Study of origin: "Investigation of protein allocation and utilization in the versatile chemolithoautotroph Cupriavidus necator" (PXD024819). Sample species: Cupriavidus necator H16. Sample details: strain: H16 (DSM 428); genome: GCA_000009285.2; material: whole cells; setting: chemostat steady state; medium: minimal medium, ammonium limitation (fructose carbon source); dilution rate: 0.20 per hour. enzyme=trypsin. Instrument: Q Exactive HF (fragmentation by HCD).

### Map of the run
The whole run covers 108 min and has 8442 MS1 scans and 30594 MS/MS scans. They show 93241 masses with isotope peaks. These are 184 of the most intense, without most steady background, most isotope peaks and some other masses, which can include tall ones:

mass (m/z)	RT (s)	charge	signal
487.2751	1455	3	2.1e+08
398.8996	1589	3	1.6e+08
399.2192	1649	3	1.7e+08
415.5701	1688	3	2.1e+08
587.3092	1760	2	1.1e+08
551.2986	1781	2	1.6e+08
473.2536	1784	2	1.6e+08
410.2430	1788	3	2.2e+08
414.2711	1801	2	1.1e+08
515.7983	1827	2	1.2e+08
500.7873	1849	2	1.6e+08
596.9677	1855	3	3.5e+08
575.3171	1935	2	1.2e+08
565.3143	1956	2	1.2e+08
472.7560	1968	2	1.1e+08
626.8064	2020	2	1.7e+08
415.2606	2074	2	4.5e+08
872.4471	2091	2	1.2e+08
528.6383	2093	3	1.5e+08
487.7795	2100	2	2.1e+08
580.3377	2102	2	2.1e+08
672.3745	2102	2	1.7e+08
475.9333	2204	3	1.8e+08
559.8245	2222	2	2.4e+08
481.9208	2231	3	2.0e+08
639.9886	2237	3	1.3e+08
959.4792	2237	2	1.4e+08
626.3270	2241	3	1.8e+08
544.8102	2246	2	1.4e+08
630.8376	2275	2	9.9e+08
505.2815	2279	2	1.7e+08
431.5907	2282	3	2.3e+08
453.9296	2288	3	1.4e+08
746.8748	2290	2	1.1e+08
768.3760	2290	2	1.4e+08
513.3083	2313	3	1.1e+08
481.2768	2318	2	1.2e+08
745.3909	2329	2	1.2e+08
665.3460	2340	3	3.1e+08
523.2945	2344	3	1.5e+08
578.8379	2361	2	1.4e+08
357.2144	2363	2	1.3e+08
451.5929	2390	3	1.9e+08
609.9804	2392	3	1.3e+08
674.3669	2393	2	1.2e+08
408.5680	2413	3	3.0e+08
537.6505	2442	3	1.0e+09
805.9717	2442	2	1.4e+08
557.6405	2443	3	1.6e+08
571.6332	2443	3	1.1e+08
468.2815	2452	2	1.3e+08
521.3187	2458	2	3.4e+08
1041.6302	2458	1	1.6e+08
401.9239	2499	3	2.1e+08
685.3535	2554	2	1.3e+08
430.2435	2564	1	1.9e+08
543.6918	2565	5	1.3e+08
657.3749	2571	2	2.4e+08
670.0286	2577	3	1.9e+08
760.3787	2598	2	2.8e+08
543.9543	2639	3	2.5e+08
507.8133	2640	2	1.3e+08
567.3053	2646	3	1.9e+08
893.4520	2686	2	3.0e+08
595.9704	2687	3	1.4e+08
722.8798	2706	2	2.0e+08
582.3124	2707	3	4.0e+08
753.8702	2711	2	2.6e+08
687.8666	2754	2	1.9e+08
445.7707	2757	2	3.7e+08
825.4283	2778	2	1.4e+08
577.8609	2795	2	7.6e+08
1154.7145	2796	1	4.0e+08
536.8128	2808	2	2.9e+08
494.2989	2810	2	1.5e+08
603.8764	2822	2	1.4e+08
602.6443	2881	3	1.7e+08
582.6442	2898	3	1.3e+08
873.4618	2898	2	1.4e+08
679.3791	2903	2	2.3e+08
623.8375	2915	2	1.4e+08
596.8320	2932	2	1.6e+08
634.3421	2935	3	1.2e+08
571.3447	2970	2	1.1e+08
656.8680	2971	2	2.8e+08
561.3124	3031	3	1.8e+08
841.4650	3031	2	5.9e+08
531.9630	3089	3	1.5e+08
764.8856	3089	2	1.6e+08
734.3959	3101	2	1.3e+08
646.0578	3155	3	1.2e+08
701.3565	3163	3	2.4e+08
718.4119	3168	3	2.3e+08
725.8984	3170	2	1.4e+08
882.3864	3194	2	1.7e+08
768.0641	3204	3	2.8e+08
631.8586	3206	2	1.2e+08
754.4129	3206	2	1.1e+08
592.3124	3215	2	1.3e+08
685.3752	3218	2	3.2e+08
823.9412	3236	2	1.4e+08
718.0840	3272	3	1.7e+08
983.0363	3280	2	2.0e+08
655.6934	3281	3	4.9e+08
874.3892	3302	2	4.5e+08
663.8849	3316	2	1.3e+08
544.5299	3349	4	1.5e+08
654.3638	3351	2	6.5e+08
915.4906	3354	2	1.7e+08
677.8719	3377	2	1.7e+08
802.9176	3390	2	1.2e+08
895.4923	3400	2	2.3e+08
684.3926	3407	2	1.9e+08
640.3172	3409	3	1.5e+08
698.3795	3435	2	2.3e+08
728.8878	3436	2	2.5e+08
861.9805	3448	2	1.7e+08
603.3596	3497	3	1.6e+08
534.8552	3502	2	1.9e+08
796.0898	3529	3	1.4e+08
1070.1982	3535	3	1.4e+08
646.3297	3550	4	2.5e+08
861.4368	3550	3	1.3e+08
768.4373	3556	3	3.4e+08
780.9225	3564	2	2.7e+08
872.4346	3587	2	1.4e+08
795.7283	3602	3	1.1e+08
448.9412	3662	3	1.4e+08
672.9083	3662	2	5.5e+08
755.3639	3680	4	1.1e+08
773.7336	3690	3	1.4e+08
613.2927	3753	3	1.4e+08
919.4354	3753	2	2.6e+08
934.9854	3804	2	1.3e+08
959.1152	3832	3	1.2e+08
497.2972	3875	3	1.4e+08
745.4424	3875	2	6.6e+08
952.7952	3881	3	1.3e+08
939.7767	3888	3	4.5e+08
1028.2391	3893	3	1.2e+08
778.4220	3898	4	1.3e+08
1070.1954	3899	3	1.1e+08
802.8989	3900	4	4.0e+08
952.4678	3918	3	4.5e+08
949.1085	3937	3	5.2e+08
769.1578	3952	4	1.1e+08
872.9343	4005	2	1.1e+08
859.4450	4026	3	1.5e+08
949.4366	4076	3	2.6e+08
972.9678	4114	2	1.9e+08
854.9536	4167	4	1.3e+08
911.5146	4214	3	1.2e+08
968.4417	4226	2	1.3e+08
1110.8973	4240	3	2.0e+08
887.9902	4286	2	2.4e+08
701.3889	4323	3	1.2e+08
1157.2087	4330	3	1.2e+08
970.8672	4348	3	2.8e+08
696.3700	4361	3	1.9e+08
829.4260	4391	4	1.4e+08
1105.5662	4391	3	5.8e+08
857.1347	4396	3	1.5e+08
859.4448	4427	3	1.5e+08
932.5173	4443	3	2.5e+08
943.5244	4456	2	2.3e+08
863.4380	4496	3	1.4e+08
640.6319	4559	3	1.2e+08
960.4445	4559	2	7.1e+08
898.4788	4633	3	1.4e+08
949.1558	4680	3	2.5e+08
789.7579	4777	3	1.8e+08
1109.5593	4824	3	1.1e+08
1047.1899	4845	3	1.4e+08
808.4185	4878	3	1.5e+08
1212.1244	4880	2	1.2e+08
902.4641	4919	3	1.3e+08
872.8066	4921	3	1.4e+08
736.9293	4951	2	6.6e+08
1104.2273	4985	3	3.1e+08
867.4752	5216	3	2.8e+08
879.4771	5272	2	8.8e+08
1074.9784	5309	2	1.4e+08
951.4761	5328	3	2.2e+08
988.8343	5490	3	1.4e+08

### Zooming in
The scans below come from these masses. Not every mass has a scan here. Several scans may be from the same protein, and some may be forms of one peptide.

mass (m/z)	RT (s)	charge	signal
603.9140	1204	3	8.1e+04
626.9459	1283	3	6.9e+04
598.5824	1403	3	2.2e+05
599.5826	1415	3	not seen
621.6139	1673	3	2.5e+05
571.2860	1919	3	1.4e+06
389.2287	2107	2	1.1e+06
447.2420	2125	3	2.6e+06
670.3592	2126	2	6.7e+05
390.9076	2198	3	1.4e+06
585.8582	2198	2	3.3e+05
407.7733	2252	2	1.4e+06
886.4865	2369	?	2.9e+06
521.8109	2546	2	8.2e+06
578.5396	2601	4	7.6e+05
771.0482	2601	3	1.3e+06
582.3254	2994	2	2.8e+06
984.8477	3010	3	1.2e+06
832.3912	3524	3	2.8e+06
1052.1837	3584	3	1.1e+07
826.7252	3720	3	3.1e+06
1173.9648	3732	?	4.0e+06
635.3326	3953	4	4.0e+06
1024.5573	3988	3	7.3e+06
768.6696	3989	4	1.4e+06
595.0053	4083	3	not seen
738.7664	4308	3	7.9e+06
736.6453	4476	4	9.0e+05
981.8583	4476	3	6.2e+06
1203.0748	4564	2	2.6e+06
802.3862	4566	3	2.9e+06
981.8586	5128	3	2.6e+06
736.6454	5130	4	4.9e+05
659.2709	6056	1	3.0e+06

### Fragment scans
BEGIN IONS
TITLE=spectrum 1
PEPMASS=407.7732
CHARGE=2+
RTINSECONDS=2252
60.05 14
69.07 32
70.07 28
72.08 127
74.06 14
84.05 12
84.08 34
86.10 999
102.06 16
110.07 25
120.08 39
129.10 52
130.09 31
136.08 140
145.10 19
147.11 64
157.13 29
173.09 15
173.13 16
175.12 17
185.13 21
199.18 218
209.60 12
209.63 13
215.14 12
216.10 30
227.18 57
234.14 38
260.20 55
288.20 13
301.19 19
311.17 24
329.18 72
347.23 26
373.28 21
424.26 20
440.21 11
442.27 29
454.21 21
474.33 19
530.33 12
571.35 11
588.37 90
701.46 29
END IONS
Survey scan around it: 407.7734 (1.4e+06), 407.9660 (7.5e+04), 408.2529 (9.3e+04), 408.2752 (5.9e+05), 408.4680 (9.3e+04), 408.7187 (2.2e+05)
Peaks accounted for: 147.11: y1 +K | 260.20: y2 +L | 373.28: y3 +L | 474.33: y4 +T | 588.37: y5 +N | 701.46: y6 +L | 227.18: b2 +IL | 442.27: b4 +NT | 129.10: y1-H2O | 130.09: y1-NH3 | 571.35: y5-NH3 | 424.26: b4-H2O | 199.18: a2 | 215.14: int. TL | 216.10: int. NT | 311.17: int. LNT-H2O | 329.18: int. LNT | 74.06: immonium T | 84.08: immonium K-NH3 | 86.10: immonium L/I
Proposed peptide: ILNTLLK
Assignment confidence: 99%

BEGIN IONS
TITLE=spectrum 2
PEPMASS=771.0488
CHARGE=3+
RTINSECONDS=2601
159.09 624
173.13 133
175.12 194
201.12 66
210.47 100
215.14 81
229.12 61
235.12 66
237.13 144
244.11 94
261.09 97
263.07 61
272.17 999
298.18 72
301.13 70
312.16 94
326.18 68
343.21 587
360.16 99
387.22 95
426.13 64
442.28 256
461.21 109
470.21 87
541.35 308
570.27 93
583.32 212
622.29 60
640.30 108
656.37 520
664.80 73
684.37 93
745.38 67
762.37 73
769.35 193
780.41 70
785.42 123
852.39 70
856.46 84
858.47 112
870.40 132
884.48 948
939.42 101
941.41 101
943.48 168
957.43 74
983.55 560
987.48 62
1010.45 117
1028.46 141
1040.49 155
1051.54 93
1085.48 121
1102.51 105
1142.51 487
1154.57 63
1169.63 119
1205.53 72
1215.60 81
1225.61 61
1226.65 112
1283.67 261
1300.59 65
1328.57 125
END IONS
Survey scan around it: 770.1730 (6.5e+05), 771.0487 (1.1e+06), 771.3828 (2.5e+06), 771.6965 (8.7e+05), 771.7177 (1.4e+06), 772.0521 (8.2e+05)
Peaks accounted for: 175.12: y1 +R | 343.21: y3 +PA | 442.28: y4 +V | 541.35: y5 +V | 656.37: y6 +D | 884.48: y8 +DI | 983.55: y9 +V | 1169.63: y10 +W | 1226.65: y11 +G | 1283.67: y12 +G | 237.13: b2 +VH | 640.30: b7 | 769.35: b8 +E | 870.40: b9 +T | 957.43: b10 +S | 1028.46: b11 +A | 1085.48: b12 +G | 1142.51: b13 +G | 664.80: b14++ +W | 326.18: y3-NH3 | 622.29: b7-H2O | 852.39: b9-H2O | 939.42: b10-H2O | 470.21: b10-H2O++ | 1010.45: b11-H2O | 201.12: int. DI-CO | 229.12: int. DI | 244.11: int. GW | 301.13: int. GGW | 159.09: immonium W
Proposed peptide: VHSSASAETSAGGWVDIDVVPAR
Assignment confidence: 99%

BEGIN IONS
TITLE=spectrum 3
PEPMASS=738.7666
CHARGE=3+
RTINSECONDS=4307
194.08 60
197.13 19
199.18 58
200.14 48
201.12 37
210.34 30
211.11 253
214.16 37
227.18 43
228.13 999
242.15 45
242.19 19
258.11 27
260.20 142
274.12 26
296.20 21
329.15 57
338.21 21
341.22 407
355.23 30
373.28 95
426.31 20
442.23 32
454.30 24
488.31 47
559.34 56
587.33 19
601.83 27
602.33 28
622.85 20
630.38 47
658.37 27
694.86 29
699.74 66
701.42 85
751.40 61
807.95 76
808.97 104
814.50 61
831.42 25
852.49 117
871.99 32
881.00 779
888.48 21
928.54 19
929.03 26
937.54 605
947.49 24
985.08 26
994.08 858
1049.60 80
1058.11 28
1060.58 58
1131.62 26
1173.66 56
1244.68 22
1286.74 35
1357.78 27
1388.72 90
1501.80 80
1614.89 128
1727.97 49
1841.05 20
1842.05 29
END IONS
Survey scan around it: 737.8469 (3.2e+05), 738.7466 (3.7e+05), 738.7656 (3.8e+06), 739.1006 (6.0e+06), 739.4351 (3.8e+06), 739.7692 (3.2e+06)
Peaks accounted for: 260.20: y2 +LK | 373.28: y3 +L | 488.31: y4 +D | 559.34: y5 +A | 630.38: y6 +A | 701.42: y7 +A | 814.50: y8 +I | 808.97: y15++ | 852.49: y16++ +S | 881.00: y17++ +G | 937.54: y18++ +L | 994.08: y19++ +L | 1058.11: y20++ +Q | 228.13: b2 +VQ | 341.22: b3 +L | 454.30: b4 +L | 242.19: y2-H2O | 871.99: y17-H2O++ | 928.54: y18-H2O++ | 929.03: y18-NH3++ | 985.08: y19-H2O++ | 1049.60: y20-NH3++ | 211.11: b2-NH3 | 200.14: a2 | 426.31: a4 | 199.18: int. LL-CO | 214.16: int. QL-CO | 227.18: int. LL | 242.15: int. QL | 258.11: int. AAD | 329.15: int. AAAD | 355.23: int. QLL
Proposed peptide: VQLLGSGTIFREVIAAADLLK
Assignment confidence: 99%

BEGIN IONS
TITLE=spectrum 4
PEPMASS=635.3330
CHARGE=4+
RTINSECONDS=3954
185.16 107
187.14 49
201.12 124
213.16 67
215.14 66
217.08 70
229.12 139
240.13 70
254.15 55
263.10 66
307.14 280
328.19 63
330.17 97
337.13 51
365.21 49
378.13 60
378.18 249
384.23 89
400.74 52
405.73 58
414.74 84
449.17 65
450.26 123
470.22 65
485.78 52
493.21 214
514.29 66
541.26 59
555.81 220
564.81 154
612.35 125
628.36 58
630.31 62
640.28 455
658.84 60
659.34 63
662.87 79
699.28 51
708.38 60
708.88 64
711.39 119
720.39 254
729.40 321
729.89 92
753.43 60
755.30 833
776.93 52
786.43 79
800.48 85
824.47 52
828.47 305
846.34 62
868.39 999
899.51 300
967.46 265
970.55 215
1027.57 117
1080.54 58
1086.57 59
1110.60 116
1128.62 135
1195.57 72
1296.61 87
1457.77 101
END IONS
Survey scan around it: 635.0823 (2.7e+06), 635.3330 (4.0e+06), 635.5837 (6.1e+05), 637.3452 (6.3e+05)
Peaks accounted for: 307.14: y2 +C(cam)K | 378.18: y3 +A | 493.21: y4 +D | 640.28: y5 +F | 755.30: y6 +D | 868.39: y7 +L | 967.46: y8 +V | 1080.54: y9 +L | 1195.57: y10 +D | 1296.61: y11 +T | 384.23: b3 +INR | 628.36: b5 +PF | 729.40: b6 +T | 365.21: b6++ | 828.47: b7 +V | 414.74: b7++ | 899.51: b8 +A | 450.26: b8++ | 970.55: b9 +A | 485.78: b9++ | 1027.57: b10 +G | 514.29: b10++ | 1128.62: b11 +T | 564.81: b11++ | 1457.77: b14 +LTD | 711.39: b6-H2O | 405.73: b7-H2O++ | 1110.60: b11-H2O | 555.81: b11-H2O++ | 612.35: b12-H2O++ | 662.87: b13-H2O++ | 720.39: b14-H2O++ | 776.93: b15-H2O++ | 800.48: a7 | 185.16: int. LV-CO | 187.14: int. TL-CO | 201.12: int. TV | 213.16: int. LV | 215.14: int. TL | 217.08: int. TD | 229.12: int. DL | 263.10: int. DF | 328.19: int. DLV | 330.17: int. LTD | 378.13: int. DFD | 449.17: int. DFDA
Proposed peptide: INRPFTVAAGTLTDLVLDFDAC(cam)K at M+1
Assignment confidence: 99%

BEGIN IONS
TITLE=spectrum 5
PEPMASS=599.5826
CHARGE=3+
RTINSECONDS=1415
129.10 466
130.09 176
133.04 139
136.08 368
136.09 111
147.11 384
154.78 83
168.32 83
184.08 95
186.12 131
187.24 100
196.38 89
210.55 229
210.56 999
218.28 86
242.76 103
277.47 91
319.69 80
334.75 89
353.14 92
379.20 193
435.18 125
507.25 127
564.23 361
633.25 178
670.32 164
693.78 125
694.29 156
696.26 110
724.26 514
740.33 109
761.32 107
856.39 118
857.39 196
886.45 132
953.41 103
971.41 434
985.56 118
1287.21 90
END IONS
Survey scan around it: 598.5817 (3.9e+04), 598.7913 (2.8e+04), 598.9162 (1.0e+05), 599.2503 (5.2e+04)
Peaks accounted for: 147.11: y1 +K | 379.20: y3 +TM | 670.32: y5 +YQ | 856.39: y7 +GE | 971.41: y8 +D | 435.18: b3 +RM(ox)M | 564.23: b4 +E | 724.26: b5 +C(cam) | 129.10: y1-H2O | 130.09: y1-NH3 | 953.41: y8-H2O | 696.26: a5 | 133.04: immonium C(cam) | 136.08: immonium Y | 857.39: y7 13C
Proposed peptide: RM(ox)MEC(cam)VDGEYQTMK at M+3
Assignment confidence: 55%
Lower-ranked matches: RMM(ox)EC(cam)VDGEYQTMK at M+3, 40%
Same sequence; the site is what is uncertain.

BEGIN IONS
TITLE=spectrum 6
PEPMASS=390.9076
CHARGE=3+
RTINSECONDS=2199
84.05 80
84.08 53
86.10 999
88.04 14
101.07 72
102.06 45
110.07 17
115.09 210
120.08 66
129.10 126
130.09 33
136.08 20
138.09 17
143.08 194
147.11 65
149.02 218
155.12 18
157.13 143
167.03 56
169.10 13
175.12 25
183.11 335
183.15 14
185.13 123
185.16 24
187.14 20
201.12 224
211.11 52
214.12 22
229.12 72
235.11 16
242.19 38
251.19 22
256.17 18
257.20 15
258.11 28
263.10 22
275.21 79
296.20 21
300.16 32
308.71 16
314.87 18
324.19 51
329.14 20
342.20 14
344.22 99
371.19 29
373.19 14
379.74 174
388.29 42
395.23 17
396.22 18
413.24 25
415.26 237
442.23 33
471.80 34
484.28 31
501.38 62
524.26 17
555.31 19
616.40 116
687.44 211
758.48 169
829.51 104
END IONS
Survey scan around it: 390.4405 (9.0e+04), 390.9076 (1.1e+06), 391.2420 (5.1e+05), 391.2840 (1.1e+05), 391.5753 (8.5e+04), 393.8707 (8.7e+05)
Peaks accounted for: 147.11: y1 +K | 275.21: y2 +K | 388.29: y3 +L | 501.38: y4 +L | 251.19: y4++ | 616.40: y5 +D | 308.71: y5++ | 687.44: y6 +A | 344.22: y6++ | 758.48: y7 +A | 379.74: y7++ | 829.51: y8 +A | 415.26: y8++ | 471.80: y9++ +I | 314.87: y9+++ | 229.12: b2 +EV | 342.20: b3 +I | 413.24: b4 +A | 484.28: b5 +A | 555.31: b6 +A | 129.10: y1-H2O | 130.09: y1-NH3 | 257.20: y2-H2O | 211.11: b2-H2O | 324.19: b3-H2O | 395.23: b4-H2O | 102.06: a1 | 201.12: a2 | 115.09: int. AA-CO | 143.08: int. AA | 157.13: int. IA-CO | 185.13: int. IA | 214.12: int. AAA | 242.19: int. LK | 256.17: int. IAA | 258.11: int. AAD | 300.16: int. ADL | 329.14: int. AAAD | 371.19: int. AADL | 84.05: immonium E-H2O | 84.08: immonium K-NH3 | 86.10: immonium L/I | 88.04: immonium D
Proposed peptide: EVIAAADLLKK
Assignment confidence: 99%

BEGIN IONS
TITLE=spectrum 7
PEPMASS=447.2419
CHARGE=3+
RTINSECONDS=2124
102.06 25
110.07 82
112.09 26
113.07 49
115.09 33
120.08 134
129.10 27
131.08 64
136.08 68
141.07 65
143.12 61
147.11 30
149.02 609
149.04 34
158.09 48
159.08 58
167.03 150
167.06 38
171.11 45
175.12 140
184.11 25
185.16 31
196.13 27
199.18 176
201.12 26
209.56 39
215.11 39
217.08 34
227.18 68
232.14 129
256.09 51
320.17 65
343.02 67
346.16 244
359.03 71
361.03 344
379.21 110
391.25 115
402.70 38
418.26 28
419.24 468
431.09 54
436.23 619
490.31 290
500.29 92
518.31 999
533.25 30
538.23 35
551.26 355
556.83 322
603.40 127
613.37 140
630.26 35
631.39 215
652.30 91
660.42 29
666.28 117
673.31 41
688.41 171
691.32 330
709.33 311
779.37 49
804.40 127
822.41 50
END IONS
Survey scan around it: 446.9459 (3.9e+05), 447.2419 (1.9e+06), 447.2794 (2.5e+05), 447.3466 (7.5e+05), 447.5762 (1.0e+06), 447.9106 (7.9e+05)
Peaks accounted for: 175.12: y1 +R | 232.14: y2 +G | 379.21: y3 +F | 436.23: y4 +G | 551.26: y5 +D | 652.30: y6 +T | 709.33: y7 +G | 822.41: y8 +L | 320.17: b2 +RY | 419.24: b3 +V | 518.31: b4 +V | 631.39: b5 +L | 688.41: b6 +G | 158.09: y1-NH3 | 215.11: y2-NH3 | 533.25: y5-H2O | 691.32: y7-H2O | 346.16: y7-H2O++ | 804.40: y8-H2O | 402.70: y8-H2O++ | 391.25: a3 | 490.31: a4 | 603.40: a5 | 660.42: a6 | 131.08: int. GT-CO | 141.07: int. GT-H2O | 143.12: int. LG-CO | 159.08: int. GT | 171.11: int. LG | 217.08: int. TD | 112.09: immonium R-NH3 | 120.08: immonium F | 136.08: immonium Y
Proposed peptide: RYVVLGTDGFGR
Assignment confidence: 99%

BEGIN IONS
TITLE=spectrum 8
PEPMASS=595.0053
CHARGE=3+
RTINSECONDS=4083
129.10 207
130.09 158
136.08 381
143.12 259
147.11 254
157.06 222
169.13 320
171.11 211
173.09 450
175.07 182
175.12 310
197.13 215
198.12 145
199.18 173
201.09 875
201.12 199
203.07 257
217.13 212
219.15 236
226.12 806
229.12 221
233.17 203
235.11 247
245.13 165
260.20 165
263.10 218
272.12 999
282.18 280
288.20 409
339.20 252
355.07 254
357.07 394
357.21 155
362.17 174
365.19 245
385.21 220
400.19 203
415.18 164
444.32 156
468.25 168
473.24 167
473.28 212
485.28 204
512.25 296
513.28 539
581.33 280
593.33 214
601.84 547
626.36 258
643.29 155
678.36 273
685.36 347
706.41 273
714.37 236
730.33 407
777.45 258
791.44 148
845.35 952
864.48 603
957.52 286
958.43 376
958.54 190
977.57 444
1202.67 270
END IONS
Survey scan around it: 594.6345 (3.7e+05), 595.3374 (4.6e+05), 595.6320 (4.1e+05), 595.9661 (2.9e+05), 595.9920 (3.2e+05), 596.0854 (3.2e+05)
Peaks accounted for: 147.11: y1 +K | 260.20: y2 +L | 444.32: y4 +AL | 706.41: y6 +FD | 777.45: y7 +A | 864.48: y8 +S | 977.57: y9 +L | 1202.67: y11 +PQ | 601.84: y11++ | 201.09: b2 +AE | 272.12: b3 +A | 385.21: b4 +L | 581.33: b6 +PV | 129.10: y1-H2O | 130.09: y1-NH3 | 593.33: y11-NH3++ | 173.09: a2 | 357.21: a4 | 282.18: int. ALP | 339.20: int. PQL
Proposed peptide: AEALPVPQLSAFDALLK
Assignment confidence: 99%

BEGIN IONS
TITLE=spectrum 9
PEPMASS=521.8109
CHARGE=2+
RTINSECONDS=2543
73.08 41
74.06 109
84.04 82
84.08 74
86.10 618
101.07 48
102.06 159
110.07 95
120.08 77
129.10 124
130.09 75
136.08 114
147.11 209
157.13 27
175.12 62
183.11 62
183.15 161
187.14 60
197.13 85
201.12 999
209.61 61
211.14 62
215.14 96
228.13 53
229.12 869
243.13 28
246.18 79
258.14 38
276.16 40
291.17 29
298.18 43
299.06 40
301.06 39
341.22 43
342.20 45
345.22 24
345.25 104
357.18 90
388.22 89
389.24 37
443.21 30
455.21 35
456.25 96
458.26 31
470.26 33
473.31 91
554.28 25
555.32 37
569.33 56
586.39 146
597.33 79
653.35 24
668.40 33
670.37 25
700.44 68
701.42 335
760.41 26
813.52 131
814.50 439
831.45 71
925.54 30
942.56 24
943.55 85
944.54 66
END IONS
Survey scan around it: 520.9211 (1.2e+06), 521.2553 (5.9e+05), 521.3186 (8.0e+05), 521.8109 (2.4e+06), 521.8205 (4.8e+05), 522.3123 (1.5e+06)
Peaks accounted for: 147.11: y1 +K | 701.42: y7 | 814.50: y8 +I | 943.55: y9 +E | 229.12: b2 +VE | 342.20: b3 +I | 555.32: b6 +AAA | 129.10: y1-H2O | 130.09: y1-NH3 | 925.54: y9-H2O | 201.12: a2 | 215.14: int. EI-CO | 243.13: int. EI | 84.04: immonium E-H2O | 84.08: immonium K-NH3 | 86.10: immonium L/I | 102.06: immonium E
Proposed peptide: VEIAAADLLK
Assignment confidence: 40%
Lower-ranked matches: EVIAAADLLK, 30%
These differ by one swap of neighbours.

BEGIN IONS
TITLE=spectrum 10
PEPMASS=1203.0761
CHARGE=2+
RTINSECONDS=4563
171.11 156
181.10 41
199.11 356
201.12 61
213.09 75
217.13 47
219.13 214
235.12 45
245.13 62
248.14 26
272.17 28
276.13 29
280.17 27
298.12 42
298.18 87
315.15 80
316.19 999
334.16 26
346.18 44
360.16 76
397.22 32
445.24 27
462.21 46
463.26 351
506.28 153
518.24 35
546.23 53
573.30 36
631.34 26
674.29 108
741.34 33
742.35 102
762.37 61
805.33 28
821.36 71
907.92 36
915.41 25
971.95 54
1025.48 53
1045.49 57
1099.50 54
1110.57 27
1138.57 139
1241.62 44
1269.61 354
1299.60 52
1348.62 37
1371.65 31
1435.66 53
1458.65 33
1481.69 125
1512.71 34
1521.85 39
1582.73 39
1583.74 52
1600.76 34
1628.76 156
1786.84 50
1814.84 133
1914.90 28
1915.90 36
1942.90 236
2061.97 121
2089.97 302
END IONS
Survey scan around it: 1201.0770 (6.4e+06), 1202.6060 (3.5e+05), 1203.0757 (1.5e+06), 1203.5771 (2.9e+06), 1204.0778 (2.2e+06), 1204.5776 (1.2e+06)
Peaks accounted for: 219.13: y2 +TV | 316.19: y3 +P | 463.26: y4 +F | 171.11: b2 +GI | 742.35: b7 | 1025.48: b9 +PW | 1138.57: b10 +L | 1269.61: b11 +M | 1481.69: b13 +PD | 741.34: b13++ | 1628.76: b14 +F | 1814.84: b15 +W | 907.92: b15++ | 1942.90: b16 +Q | 971.95: b16++ | 2089.97: b17 +F | 1045.49: b17++ | 201.12: y2-H2O | 298.18: y3-H2O | 445.24: y4-H2O | 573.30: y5-H2O | 1110.57: a10 | 1241.62: a11 | 1600.76: a14 | 1786.84: a15 | 1914.90: a16 | 2061.97: a17 | 181.10: int. PT-H2O | 199.11: int. PT | 213.09: int. PD | 217.13: int. FP-CO | 235.12: int. PH | 245.13: int. FP | 248.14: int. QF-CO | 276.13: int. QF | 315.15: int. WQ | 334.16: int. FW | 346.18: int. FPT | 360.16: int. PDF | 397.22: int. PWL | 462.21: int. FWQ | 546.23: int. PDFW | 631.34: int. PHPWL | 674.29: int. PDFWQ | 762.37: int. PHPWLM | 821.36: int. PDFWQF | 1915.90: a16 13C
Proposed peptide: GISSYPHPWLMPDFWQFPTV
Assignment confidence: 95%

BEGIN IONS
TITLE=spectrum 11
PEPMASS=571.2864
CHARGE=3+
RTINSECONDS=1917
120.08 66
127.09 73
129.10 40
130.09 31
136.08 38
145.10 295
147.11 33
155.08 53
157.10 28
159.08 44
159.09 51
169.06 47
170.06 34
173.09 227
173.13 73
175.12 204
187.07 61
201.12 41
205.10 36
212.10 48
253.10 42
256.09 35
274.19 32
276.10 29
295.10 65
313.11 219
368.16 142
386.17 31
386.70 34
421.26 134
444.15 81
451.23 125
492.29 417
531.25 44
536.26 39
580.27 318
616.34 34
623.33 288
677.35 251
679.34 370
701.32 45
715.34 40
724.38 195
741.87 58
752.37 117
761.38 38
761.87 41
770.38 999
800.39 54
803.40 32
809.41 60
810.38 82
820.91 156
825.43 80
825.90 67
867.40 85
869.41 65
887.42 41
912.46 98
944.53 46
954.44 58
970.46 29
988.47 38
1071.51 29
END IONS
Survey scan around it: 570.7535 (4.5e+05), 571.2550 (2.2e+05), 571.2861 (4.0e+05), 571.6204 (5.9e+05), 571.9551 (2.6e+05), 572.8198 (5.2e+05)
Peaks accounted for: 175.12: y1 +R | 274.19: y2 +V | 421.26: y3 +F | 492.29: y4 +A | 623.33: y5 +M | 724.38: y6 +T | 825.43: y7 +T | 912.46: y8 +S | 677.35: y12++ | 741.87: y13++ +E | 770.38: y14++ +G | 820.91: y15++ +T | 173.09: b2 +AT | 701.32: b7 | 800.39: b8 +V | 887.42: b9 +S | 988.47: b10 +T | 761.38: y14-H2O++ | 761.87: y14-NH3++ | 155.08: b2-H2O | 212.10: b3-H2O | 869.41: b9-H2O | 970.46: b10-H2O | 1071.51: b11-H2O | 536.26: b11-H2O++ | 145.10: a2 | 159.08: int. TG | 169.06: int. GE-H2O | 187.07: int. GE | 120.08: immonium F
Proposed peptide: ATGEGREVSTTMAFVR
Assignment confidence: 99%

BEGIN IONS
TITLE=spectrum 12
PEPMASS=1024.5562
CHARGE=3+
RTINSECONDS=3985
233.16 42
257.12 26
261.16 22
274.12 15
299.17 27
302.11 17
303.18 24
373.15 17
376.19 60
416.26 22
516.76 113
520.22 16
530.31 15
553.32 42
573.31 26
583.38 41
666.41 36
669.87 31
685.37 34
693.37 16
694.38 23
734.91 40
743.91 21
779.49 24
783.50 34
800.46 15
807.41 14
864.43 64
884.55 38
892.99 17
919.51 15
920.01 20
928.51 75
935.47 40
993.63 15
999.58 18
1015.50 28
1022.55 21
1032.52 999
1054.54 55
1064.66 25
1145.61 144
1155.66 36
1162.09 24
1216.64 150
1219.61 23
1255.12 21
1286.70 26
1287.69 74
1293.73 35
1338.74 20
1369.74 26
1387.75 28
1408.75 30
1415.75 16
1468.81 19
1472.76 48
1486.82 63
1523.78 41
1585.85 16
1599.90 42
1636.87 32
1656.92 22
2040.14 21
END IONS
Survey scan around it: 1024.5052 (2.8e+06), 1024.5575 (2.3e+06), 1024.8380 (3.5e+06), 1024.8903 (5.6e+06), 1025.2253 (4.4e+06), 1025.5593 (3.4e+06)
Peaks accounted for: 530.31: y4 | 693.37: y5 +Y | 807.41: y6 +N | 864.43: y7 +G | 935.47: y8 +A | 1032.52: y9 +P | 516.76: y9++ | 1145.61: y10 +L | 573.31: y10++ | 1216.64: y11 +A | 1287.69: y12 +A | 1415.75: y13 +Q | 1472.76: y14 +G | 1585.85: y15 +L | 583.38: b5 | 783.50: b7 +SL | 884.55: b8 +T | 999.58: b9 +N(deam) | 1155.66: b11 +GV | 1286.70: b12 +M | 1387.75: b13 +T | 694.38: b13++ | 1486.82: b14 +V | 743.91: b14++ | 1599.90: b15 +L | 800.46: b15++ | 1656.92: b16 +G | 892.99: b17++ +Q | 928.51: b18++ +A | 2040.14: b20 +AL | 1015.50: y9-NH3 | 1369.74: b13-H2O | 685.37: b13-H2O++ | 1468.81: b14-H2O | 734.91: b14-H2O++ | 919.51: b18-H2O++ | 920.01: b18-NH3++ | 257.12: int. QQ | 299.17: int. LGQ
Proposed peptide: KIDLLSLTN(deam)GVMTVLGQAALPAGNYQQVR
Assignment confidence: 98%

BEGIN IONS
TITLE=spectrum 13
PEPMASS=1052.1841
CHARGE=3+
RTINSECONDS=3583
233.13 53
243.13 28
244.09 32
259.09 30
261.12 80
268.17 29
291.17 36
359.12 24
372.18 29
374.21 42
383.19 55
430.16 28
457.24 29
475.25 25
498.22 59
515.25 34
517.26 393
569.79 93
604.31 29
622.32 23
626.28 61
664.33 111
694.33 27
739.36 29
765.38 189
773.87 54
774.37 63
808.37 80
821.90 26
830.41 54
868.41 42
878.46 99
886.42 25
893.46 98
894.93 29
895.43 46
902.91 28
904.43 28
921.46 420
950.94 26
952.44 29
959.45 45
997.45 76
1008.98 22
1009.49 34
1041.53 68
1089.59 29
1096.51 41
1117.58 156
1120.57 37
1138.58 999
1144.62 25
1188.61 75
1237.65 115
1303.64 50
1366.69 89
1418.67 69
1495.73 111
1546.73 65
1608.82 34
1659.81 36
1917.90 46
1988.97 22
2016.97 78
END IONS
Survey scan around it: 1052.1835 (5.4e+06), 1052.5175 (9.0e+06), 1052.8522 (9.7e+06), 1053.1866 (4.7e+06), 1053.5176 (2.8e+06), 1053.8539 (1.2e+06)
Peaks accounted for: 291.17: y3 +GSK | 517.26: y5 +PE | 664.33: y6 +F | 765.38: y7 +T | 383.19: y7++ | 878.46: y8 +I | 1041.53: y9 +Y | 1138.58: y10 +P | 569.79: y10++ | 1237.65: y11 +V | 1366.69: y12 +E | 1495.73: y13 +E | 1608.82: y14 +L | 694.33: b5 | 808.37: b6 +N | 921.46: b7 +L | 1117.58: b9 +PV | 1188.61: b10 +A | 1303.64: b11 +D | 1418.67: b12 +D | 1546.73: b13 +Q | 773.87: b13++ | 1659.81: b14 +L | 830.41: b14++ | 894.93: b15++ +E | 1917.90: b16 +E | 959.45: b16++ | 2016.97: b17 +V | 1008.98: b17++ | 1120.57: y10-H2O | 739.36: y13-H2O++ | 904.43: b7-NH3 | 821.90: b14-NH3++ | 886.42: b15-NH3++ | 950.94: b16-NH3++ | 893.46: a7 | 1089.59: a9 | 1988.97: a17 | 233.13: int. PY-CO | 243.13: int. LE | 244.09: int. DQ | 259.09: int. EE | 261.12: int. PY | 268.17: int. PVA | 359.12: int. DDQ | 372.18: int. LEE | 374.21: int. PYI | 430.16: int. ADDQ | 475.25: int. PYIT | 498.22: int. PVADD | 622.32: int. PYITF | 626.28: int. PVADDQ | 774.37: b13++ 13C | 895.43: b15++ 13C | 1009.49: b17++ 13C
Proposed peptide: FRDQFNLPVADDQLEEVPYITFPEGSK
Assignment confidence: 50%
Lower-ranked matches: FRDQFNIPVADDQLEEVPYITFPEGSK, 50%
These differ only by I and L, which have the same mass.

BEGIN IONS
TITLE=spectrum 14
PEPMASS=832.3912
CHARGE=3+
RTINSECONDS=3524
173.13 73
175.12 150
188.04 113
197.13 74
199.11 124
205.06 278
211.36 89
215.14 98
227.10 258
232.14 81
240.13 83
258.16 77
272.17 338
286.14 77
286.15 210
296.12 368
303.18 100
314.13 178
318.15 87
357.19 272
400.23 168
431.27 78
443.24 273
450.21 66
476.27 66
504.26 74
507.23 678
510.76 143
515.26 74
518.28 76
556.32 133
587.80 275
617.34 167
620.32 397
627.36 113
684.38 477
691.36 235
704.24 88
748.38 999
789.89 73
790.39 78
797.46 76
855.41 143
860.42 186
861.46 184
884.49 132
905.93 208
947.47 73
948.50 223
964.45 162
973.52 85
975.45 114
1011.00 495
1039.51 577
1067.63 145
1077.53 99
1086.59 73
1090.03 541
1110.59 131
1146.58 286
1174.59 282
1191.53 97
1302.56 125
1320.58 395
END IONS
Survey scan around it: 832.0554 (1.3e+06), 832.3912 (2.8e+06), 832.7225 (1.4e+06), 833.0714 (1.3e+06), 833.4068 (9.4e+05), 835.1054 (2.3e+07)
Peaks accounted for: 175.12: y1 +R | 232.14: y2 +G | 303.18: y3 +A | 450.21: y4 +M(ox) | 507.23: y5 +G | 620.32: y6 +I | 691.36: y7 +A | 748.38: y8 +G | 861.46: y9 +L | 948.50: y10 +S | 1077.53: y11 +E | 1174.59: y12 +P | 587.80: y12++ | 286.15: b2 +VW | 357.19: b3 +A | 504.26: b4 +F | 617.34: b5 +L | 975.45: b9 | 1191.53: b11 +TD | 1320.58: b12 +E | 443.24: y5-CH4SO | 556.32: y6-CH4SO | 627.36: y7-CH4SO | 684.38: y8-CH4SO | 797.46: y9-CH4SO | 884.49: y10-CH4SO | 1110.59: y12-CH4SO | 1302.56: b12-H2O | 258.16: a2 | 476.27: a4 | 947.47: a9 | 199.11: int. EP-CO | 205.06: int. GM(ox) | 227.10: int. EP | 286.14: int. LGD | 296.12: int. PES-H2O | 314.13: int. PES | 318.15: int. IGM(ox) | 518.28: int. WAFL
Proposed peptide: VWAFLGDGETDEPESLGAIGM(ox)AGR at M+1
Assignment confidence: 99%

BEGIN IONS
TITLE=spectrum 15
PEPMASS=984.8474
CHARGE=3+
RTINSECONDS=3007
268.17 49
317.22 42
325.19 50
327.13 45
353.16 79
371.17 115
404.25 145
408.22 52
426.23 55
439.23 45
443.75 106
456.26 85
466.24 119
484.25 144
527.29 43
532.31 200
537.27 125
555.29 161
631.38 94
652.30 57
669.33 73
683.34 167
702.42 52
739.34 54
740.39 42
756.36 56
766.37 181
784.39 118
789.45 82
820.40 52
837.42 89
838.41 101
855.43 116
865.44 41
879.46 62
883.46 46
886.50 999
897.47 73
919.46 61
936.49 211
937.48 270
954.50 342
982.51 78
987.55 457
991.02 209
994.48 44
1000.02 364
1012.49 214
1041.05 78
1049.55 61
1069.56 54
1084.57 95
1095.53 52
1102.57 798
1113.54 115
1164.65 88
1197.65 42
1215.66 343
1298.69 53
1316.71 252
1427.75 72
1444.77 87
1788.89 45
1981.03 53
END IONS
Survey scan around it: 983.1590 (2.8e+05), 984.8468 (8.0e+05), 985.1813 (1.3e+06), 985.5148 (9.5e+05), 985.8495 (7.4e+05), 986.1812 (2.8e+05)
Peaks accounted for: 317.22: y3 +GIK | 404.25: y4 +S | 532.31: y5 +Q | 631.38: y6 +V | 702.42: y7 +A | 789.45: y8 +S | 886.50: y9 +P | 443.75: y9++ | 987.55: y10 +T | 1102.57: y11 +D | 1215.66: y12 +L | 1316.71: y13 +T | 1444.77: y14 +Q | 1788.89: y18 | 1000.02: y20++ +PI | 1049.55: y21++ +V | 371.17: b6 | 484.25: b7 +L | 555.29: b8 +A | 669.33: b9 +N | 756.36: b10 +S | 855.43: b11 +V | 954.50: b12 +V | 1164.65: b14 +PI | 1084.57: y11-H2O | 1197.65: y12-H2O | 1298.69: y13-H2O | 1427.75: y14-NH3 | 1981.03: y20-H2O | 991.02: y20-H2O++ | 1041.05: y21-NH3++ | 353.16: b6-H2O | 466.24: b7-H2O | 537.27: b8-H2O | 652.30: b9-NH3 | 739.34: b10-NH3 | 837.42: b11-H2O | 838.41: b11-NH3 | 936.49: b12-H2O | 937.48: b12-NH3 | 456.26: a7 | 527.29: a8 | 268.17: int. PIG | 325.19: int. PIGG | 426.23: int. PIGGT
Proposed peptide: GGGAGALANSVVPIGGTEQTLDTPSAVQSGIK
Assignment confidence: 99%

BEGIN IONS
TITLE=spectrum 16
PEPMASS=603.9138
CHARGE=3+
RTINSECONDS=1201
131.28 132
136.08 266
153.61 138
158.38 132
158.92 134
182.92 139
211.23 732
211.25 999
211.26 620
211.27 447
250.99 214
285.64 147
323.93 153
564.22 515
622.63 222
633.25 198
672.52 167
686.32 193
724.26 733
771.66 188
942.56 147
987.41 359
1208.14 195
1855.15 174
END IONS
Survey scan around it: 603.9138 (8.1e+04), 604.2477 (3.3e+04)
Peaks accounted for: 686.32: y5 | 987.41: y8 +DGE | 564.22: b4 | 724.26: b5 +C(cam) | 136.08: immonium Y
Proposed peptide: RM(ox)MEC(cam)VDGEYQTM(ox)K
Assignment confidence: 55%
Lower-ranked matches: RMM(ox)EC(cam)VDGEYQTM(ox)K, 35%
Same sequence; the site is what is uncertain.

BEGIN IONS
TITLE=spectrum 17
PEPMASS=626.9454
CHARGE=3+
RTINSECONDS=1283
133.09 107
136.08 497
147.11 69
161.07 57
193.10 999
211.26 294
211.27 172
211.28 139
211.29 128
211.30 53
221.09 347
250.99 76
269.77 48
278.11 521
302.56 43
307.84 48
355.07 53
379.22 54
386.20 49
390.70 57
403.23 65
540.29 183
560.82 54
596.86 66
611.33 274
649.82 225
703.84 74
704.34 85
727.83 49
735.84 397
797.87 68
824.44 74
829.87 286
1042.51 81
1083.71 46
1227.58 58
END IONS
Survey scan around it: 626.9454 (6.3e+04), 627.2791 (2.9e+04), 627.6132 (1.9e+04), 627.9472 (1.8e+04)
Peaks accounted for: 147.11: y1 +K | 403.23: y3 +QQ | 540.29: y4 +H | 611.33: y5 +A | 824.44: y7 +NV | 1042.51: y9 +AM(ox) | 1227.58: y11 +GQ | 649.82: y12++ +A | 735.84: y14++ +GD | 829.87: y16++ +GM | 221.09: b2 +GY | 278.11: b3 +G | 386.20: y3-NH3 | 703.84: y14-CH4SO++ | 797.87: y16-CH4SO++ | 193.10: a2 | 136.08: immonium Y | 704.34: y14-CH4SO++ 13C
Proposed peptide: GYGMGDAGQAM(ox)NVAHQQK
Assignment confidence: 99%

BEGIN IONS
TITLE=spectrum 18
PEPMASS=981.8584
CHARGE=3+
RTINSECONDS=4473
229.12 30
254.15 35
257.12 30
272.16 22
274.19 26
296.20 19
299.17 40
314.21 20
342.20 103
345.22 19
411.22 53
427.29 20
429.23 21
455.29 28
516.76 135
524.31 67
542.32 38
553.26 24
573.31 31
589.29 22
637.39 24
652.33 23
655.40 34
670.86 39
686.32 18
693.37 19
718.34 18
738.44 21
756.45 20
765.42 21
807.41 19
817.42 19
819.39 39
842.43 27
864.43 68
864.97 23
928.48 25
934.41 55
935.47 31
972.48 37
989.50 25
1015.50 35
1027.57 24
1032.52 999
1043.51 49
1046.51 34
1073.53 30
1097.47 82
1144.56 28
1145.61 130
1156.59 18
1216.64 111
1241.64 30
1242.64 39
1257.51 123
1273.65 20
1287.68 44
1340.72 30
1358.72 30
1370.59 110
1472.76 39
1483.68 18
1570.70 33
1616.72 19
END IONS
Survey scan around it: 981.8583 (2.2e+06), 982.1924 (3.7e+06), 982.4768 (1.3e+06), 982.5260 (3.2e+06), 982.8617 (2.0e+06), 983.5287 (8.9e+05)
Against scan 12, the neutral mass is about 128.09 Da lighter. Recurring here: scan 12's y8, y9, y9++, y10, y10++, y11, y12 and y14. Shifted by that mass: scan 12's b5 to 455.29 (b4 here), b7 to 655.40 (b6 here), b8 to 756.45 (b7 here), b11 to 1027.57 (b10 here), b14 to 1358.72 (b13 here).
Peaks accounted for: 274.19: y2 +VR | 693.37: y5 +YQQ | 807.41: y6 +N | 864.43: y7 +G | 935.47: y8 +A | 1032.52: y9 +P | 516.76: y9++ | 1145.61: y10 +L | 573.31: y10++ | 1216.64: y11 +A | 1287.68: y12 +A | 1472.76: y14 +GQ | 229.12: b2 +ID | 342.20: b3 +L | 455.29: b4 +L | 542.32: b5 +S | 655.40: b6 +L | 756.45: b7 +T | 1027.57: b10 +N(deam)GV | 1358.72: b13 +MTV | 1015.50: y9-NH3 | 524.31: b5-H2O | 637.39: b6-H2O | 738.44: b7-H2O | 1241.64: b12-H2O | 1340.72: b13-H2O | 314.21: a3 | 427.29: a4 | 257.12: int. QQ | 299.17: int. LGQ | 429.23: int. DLLS | 1242.64: b12-H2O 13C
Proposed peptide: IDLLSLTN(deam)GVMTVLGQAALPAGNYQQVR
Assignment confidence: 95%

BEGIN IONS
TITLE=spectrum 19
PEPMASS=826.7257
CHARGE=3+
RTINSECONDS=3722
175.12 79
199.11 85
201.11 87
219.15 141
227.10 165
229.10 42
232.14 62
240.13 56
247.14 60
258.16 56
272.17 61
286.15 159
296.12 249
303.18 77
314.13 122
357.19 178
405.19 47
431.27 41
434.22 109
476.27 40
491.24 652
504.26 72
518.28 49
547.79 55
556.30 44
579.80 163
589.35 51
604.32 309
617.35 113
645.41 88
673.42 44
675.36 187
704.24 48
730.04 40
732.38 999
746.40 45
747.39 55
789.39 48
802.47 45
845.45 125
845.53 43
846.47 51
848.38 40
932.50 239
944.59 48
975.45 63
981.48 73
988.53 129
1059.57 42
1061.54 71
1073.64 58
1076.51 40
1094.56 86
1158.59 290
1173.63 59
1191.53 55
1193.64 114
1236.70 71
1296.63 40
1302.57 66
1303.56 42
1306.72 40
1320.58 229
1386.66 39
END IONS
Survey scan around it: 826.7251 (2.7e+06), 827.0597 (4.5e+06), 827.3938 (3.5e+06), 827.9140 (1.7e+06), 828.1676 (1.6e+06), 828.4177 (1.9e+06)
Peaks accounted for: 175.12: y1 +R | 232.14: y2 +G | 303.18: y3 +A | 434.22: y4 +M | 491.24: y5 +G | 604.32: y6 +I | 675.36: y7 +A | 732.38: y8 +G | 932.50: y10 +SL | 1061.54: y11 +E | 1158.59: y12 +P | 579.80: y12++ | 286.15: b2 +VW | 357.19: b3 +A | 504.26: b4 +F | 617.35: b5 +L | 789.39: b7 +GD | 975.45: b9 +GE | 1076.51: b10 +T | 1191.53: b11 +D | 1320.58: b12 +E | 1302.57: b12-H2O | 258.16: a2 | 476.27: a4 | 589.35: a5 | 199.11: int. EP-CO | 227.10: int. EP | 296.12: int. PES-H2O | 314.13: int. PES | 405.19: int. WAF | 518.28: int. WAFL
Proposed peptide: VWAFLGDGETDEPESLGAIGMAGR
Assignment confidence: 99%

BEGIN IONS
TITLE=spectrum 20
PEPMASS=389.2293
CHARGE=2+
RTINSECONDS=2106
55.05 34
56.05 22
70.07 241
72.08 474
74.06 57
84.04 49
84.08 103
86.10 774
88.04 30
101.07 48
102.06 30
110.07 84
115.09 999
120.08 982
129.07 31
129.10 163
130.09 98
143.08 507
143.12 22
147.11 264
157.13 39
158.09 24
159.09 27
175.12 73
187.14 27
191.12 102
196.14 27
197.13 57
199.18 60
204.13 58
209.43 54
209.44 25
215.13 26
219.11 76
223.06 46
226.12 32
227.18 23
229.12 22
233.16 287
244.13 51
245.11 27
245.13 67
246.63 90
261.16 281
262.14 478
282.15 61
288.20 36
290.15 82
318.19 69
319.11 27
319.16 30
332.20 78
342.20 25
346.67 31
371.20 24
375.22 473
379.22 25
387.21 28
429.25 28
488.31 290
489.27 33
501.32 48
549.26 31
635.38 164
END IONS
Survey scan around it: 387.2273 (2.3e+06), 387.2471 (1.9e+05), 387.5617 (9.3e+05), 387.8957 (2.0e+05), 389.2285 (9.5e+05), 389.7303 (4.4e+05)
Peaks accounted for: 147.11: y1 +K | 262.14: y2 +D | 375.22: y3 +I | 488.31: y4 +L | 635.38: y5 +F | 318.19: y5++ | 143.08: b2 +AA | 290.15: b3 +F | 129.10: y1-H2O | 130.09: y1-NH3 | 244.13: y2-H2O | 245.11: y2-NH3 | 115.09: a2 | 191.12: int. AF-CO | 199.18: int. LI-CO | 219.11: int. AF | 227.18: int. LI | 229.12: int. ID | 233.16: int. FL-CO | 261.16: int. FL | 332.20: int. AFL | 342.20: int. LID | 489.27: int. FLID | 84.08: immonium K-NH3 | 86.10: immonium L/I | 88.04: immonium D | 120.08: immonium F
Proposed peptide: AAFLIDK
Assignment confidence: 99%

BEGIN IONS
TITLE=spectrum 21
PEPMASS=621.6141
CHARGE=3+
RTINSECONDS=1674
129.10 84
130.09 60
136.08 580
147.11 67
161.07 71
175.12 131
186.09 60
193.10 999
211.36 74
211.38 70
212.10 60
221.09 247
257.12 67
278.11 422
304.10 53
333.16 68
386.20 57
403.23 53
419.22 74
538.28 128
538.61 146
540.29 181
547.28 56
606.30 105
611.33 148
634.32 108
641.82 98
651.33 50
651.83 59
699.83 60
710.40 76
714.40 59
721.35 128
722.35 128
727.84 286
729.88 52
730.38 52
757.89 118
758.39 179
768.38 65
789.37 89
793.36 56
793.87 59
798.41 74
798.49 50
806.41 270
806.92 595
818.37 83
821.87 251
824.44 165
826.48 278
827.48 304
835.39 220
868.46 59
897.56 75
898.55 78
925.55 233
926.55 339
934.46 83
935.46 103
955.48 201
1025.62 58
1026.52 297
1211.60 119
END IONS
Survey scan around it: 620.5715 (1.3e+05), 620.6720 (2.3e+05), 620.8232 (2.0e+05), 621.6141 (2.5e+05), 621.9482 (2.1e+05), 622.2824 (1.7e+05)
Against scan 17, this peptide measures about 15.99 Da lighter. Shared peaks include scan 17's b2, b3, y1, y3, y4, y5 and y7. Moved by the same mass, divided by the ion's charge: scan 17's y9 to 1026.52, y11 to 1211.60, y12++ to 641.82, y14++ to 727.84, y16++ to 821.87.
Peaks accounted for: 147.11: y1 +K | 403.23: y3 +QQ | 540.29: y4 +H | 611.33: y5 +A | 710.40: y6 +V | 824.44: y7 +N | 955.48: y8 +M | 1026.52: y9 +A | 1211.60: y11 +GQ | 606.30: y11++ | 641.82: y12++ +A | 727.84: y14++ +GD | 793.36: y15++ +M | 821.87: y16++ +G | 221.09: b2 +GY | 278.11: b3 +G | 129.10: y1-H2O | 130.09: y1-NH3 | 386.20: y3-NH3 | 193.10: a2 | 186.09: int. GQ | 257.12: int. QQ | 304.10: int. MGD | 136.08: immonium Y | 793.87: y15++ 13C
Proposed peptide: GYGMGDAGQAMNVAHQQK
Assignment confidence: 99%

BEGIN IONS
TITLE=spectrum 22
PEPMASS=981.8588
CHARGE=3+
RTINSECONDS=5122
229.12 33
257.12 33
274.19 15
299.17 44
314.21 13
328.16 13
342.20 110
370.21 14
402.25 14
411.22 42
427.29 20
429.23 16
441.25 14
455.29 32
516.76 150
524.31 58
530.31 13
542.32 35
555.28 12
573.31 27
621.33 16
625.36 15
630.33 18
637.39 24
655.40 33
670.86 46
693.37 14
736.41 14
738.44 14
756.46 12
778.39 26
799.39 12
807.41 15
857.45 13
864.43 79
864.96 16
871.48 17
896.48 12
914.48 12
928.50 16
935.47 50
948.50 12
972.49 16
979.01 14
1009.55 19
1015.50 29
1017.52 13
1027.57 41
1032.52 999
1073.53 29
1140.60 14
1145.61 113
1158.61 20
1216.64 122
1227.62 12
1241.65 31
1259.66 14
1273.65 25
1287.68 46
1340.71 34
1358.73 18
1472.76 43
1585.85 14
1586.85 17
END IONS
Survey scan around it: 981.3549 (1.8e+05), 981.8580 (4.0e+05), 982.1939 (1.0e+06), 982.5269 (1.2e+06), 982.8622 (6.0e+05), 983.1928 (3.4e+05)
Same precursor as scan 18, but 11 min later. The peaks in common include that scan's y8, y9, y9++, y10, y10++, y11, y12 and y14.
Peaks accounted for: 274.19: y2 +VR | 402.25: y3 +Q | 530.31: y4 +Q | 693.37: y5 +Y | 807.41: y6 +N | 864.43: y7 +G | 935.47: y8 +A | 1032.52: y9 +P | 516.76: y9++ | 1145.61: y10 +L | 573.31: y10++ | 1216.64: y11 +A | 1287.68: y12 +A | 1472.76: y14 +GQ | 1585.85: y15 +L | 229.12: b2 +ID | 342.20: b3 +L | 455.29: b4 +L | 542.32: b5 +S | 655.40: b6 +L | 871.48: b8 +TN(deam) | 928.50: b9 +G | 1027.57: b10 +V | 1158.61: b11 +M | 1259.66: b12 +T | 1358.73: b13 +V | 1015.50: y9-NH3 | 524.31: b5-H2O | 637.39: b6-H2O | 738.44: b7-H2O | 1009.55: b10-H2O | 1140.60: b11-H2O | 1241.65: b12-H2O | 1340.71: b13-H2O | 314.21: a3 | 427.29: a4 | 257.12: int. QQ | 299.17: int. LGQ | 328.16: int. GQAA | 370.21: int. LGQA | 429.23: int. DLLS | 1586.85: y15 13C
Proposed peptide: IDLLSLTN(deam)GVMTVLGQAALPAGNYQQVR
Assignment confidence: 99%

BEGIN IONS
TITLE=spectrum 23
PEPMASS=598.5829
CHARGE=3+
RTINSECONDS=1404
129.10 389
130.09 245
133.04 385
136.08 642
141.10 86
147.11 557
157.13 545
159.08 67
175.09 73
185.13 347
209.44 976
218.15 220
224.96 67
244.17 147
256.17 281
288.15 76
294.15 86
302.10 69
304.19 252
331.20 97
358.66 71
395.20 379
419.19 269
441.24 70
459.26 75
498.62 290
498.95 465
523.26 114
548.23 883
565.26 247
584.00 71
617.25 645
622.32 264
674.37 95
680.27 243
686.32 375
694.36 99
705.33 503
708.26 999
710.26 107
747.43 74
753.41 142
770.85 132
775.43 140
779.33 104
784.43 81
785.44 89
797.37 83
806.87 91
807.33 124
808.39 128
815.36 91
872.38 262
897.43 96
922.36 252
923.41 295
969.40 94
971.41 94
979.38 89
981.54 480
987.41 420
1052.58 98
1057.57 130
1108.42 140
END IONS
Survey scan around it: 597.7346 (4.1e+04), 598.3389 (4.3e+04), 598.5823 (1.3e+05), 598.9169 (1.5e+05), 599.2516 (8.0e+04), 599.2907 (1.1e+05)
Peaks accounted for: 147.11: y1 +K | 294.15: y2 +M(ox) | 395.20: y3 +T | 523.26: y4 +Q | 686.32: y5 +Y | 815.36: y6 +E | 872.38: y7 +G | 987.41: y8 +D | 288.15: b2 +RM | 419.19: b3 +M | 548.23: b4 +E | 708.26: b5 +C(cam) | 807.33: b6 +V | 922.36: b7 +D | 979.38: b8 +G | 1108.42: b9 +E | 129.10: y1-H2O | 130.09: y1-NH3 | 331.20: y3-CH4SO | 459.26: y4-CH4SO | 622.32: y5-CH4SO | 808.39: y7-CH4SO | 923.41: y8-CH4SO | 969.40: y8-H2O | 680.27: a5 | 779.33: a6 | 302.10: int. DGE | 133.04: immonium C(cam) | 136.08: immonium Y
Proposed peptide: RMMEC(cam)VDGEYQTM(ox)K
Assignment confidence: 99%

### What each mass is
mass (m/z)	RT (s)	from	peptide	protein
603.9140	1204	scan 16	RM(ox)MEC(cam)VDGEYQTM(ox)K (site uncertain)	pdhA
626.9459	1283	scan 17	GYGMGDAGQAM(ox)NVAHQQK	pdhA
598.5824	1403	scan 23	RMMEC(cam)VDGEYQTM(ox)K	pdhA
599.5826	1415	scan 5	RM(ox)MEC(cam)VDGEYQTMK at M+3 (site uncertain)	pdhA
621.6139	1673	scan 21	GYGMGDAGQAMNVAHQQK	pdhA
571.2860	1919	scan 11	ATGEGREVSTTMAFVR	pdhA
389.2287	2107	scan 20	AAFLIDK	pdhA
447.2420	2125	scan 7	RYVVLGTDGFGR	pdhA
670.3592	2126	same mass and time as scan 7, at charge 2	RYVVLGTDGFGR	pdhA
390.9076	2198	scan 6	EVIAAADLLKK	pdhA
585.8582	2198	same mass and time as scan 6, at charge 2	EVIAAADLLKK	pdhA
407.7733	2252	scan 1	ILNTLLK	pdhA
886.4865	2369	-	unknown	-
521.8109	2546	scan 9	VEIAAADLLK (only a guess)	-
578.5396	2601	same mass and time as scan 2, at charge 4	VHSSASAETSAGGWVDIDVVPAR	DUF4382 domain-containing protein (Q0KFL2)
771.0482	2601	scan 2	VHSSASAETSAGGWVDIDVVPAR	DUF4382 domain-containing protein (Q0KFL2)
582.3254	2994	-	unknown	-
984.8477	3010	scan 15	GGGAGALANSVVPIGGTEQTLDTPSAVQSGIK	DUF4382 domain-containing protein (Q0KFL2)
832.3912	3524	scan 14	VWAFLGDGETDEPESLGAIGM(ox)AGR at M+1	pdhA
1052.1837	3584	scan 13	FRDQFNLPVADDQLEEVPYITFPEGSK (I or L uncertain)	pdhA
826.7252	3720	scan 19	VWAFLGDGETDEPESLGAIGMAGR	pdhA
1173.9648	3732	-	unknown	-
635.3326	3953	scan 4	INRPFTVAAGTLTDLVLDFDAC(cam)K at M+1	DUF4382 domain-containing protein (Q0KFL2)
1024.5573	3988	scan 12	KIDLLSLTN(deam)GVMTVLGQAALPAGNYQQVR	DUF4382 domain-containing protein (Q0KFL2)
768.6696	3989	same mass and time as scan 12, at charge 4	KIDLLSLTN(deam)GVMTVLGQAALPAGNYQQVR	DUF4382 domain-containing protein (Q0KFL2)
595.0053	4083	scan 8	AEALPVPQLSAFDALLK	pdhA
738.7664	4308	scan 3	VQLLGSGTIFREVIAAADLLK	pdhA
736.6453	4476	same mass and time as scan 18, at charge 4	IDLLSLTN(deam)GVMTVLGQAALPAGNYQQVR	DUF4382 domain-containing protein (Q0KFL2)
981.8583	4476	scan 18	IDLLSLTN(deam)GVMTVLGQAALPAGNYQQVR	DUF4382 domain-containing protein (Q0KFL2)
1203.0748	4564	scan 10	GISSYPHPWLMPDFWQFPTV	pdhA
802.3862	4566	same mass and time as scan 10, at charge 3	GISSYPHPWLMPDFWQFPTV	pdhA
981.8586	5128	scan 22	IDLLSLTN(deam)GVMTVLGQAALPAGNYQQVR	DUF4382 domain-containing protein (Q0KFL2)
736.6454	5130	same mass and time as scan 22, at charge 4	IDLLSLTN(deam)GVMTVLGQAALPAGNYQQVR	DUF4382 domain-containing protein (Q0KFL2)
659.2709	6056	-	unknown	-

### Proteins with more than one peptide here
- Scans 1, 3, 5, 6, 7, 8, 10, 11, 13, 14, 16, 17, 19, 20, 21 and 23: 12 peptides of Pyruvate dehydrogenase E1 component (pdhA, Q59097). These scans cover residues 41-47, 180-199, 231-254, 320-333, 399-416, 426-452, 475-514, 734-755 and 828-839 of its 895 residues.
- Scans 2, 4, 12, 15, 18 and 22: 5 peptides of DUF4382 domain-containing protein (H16_A0057, Q0KFL2). These scans cover residues 62-113 and 121-175 of its 399 residues.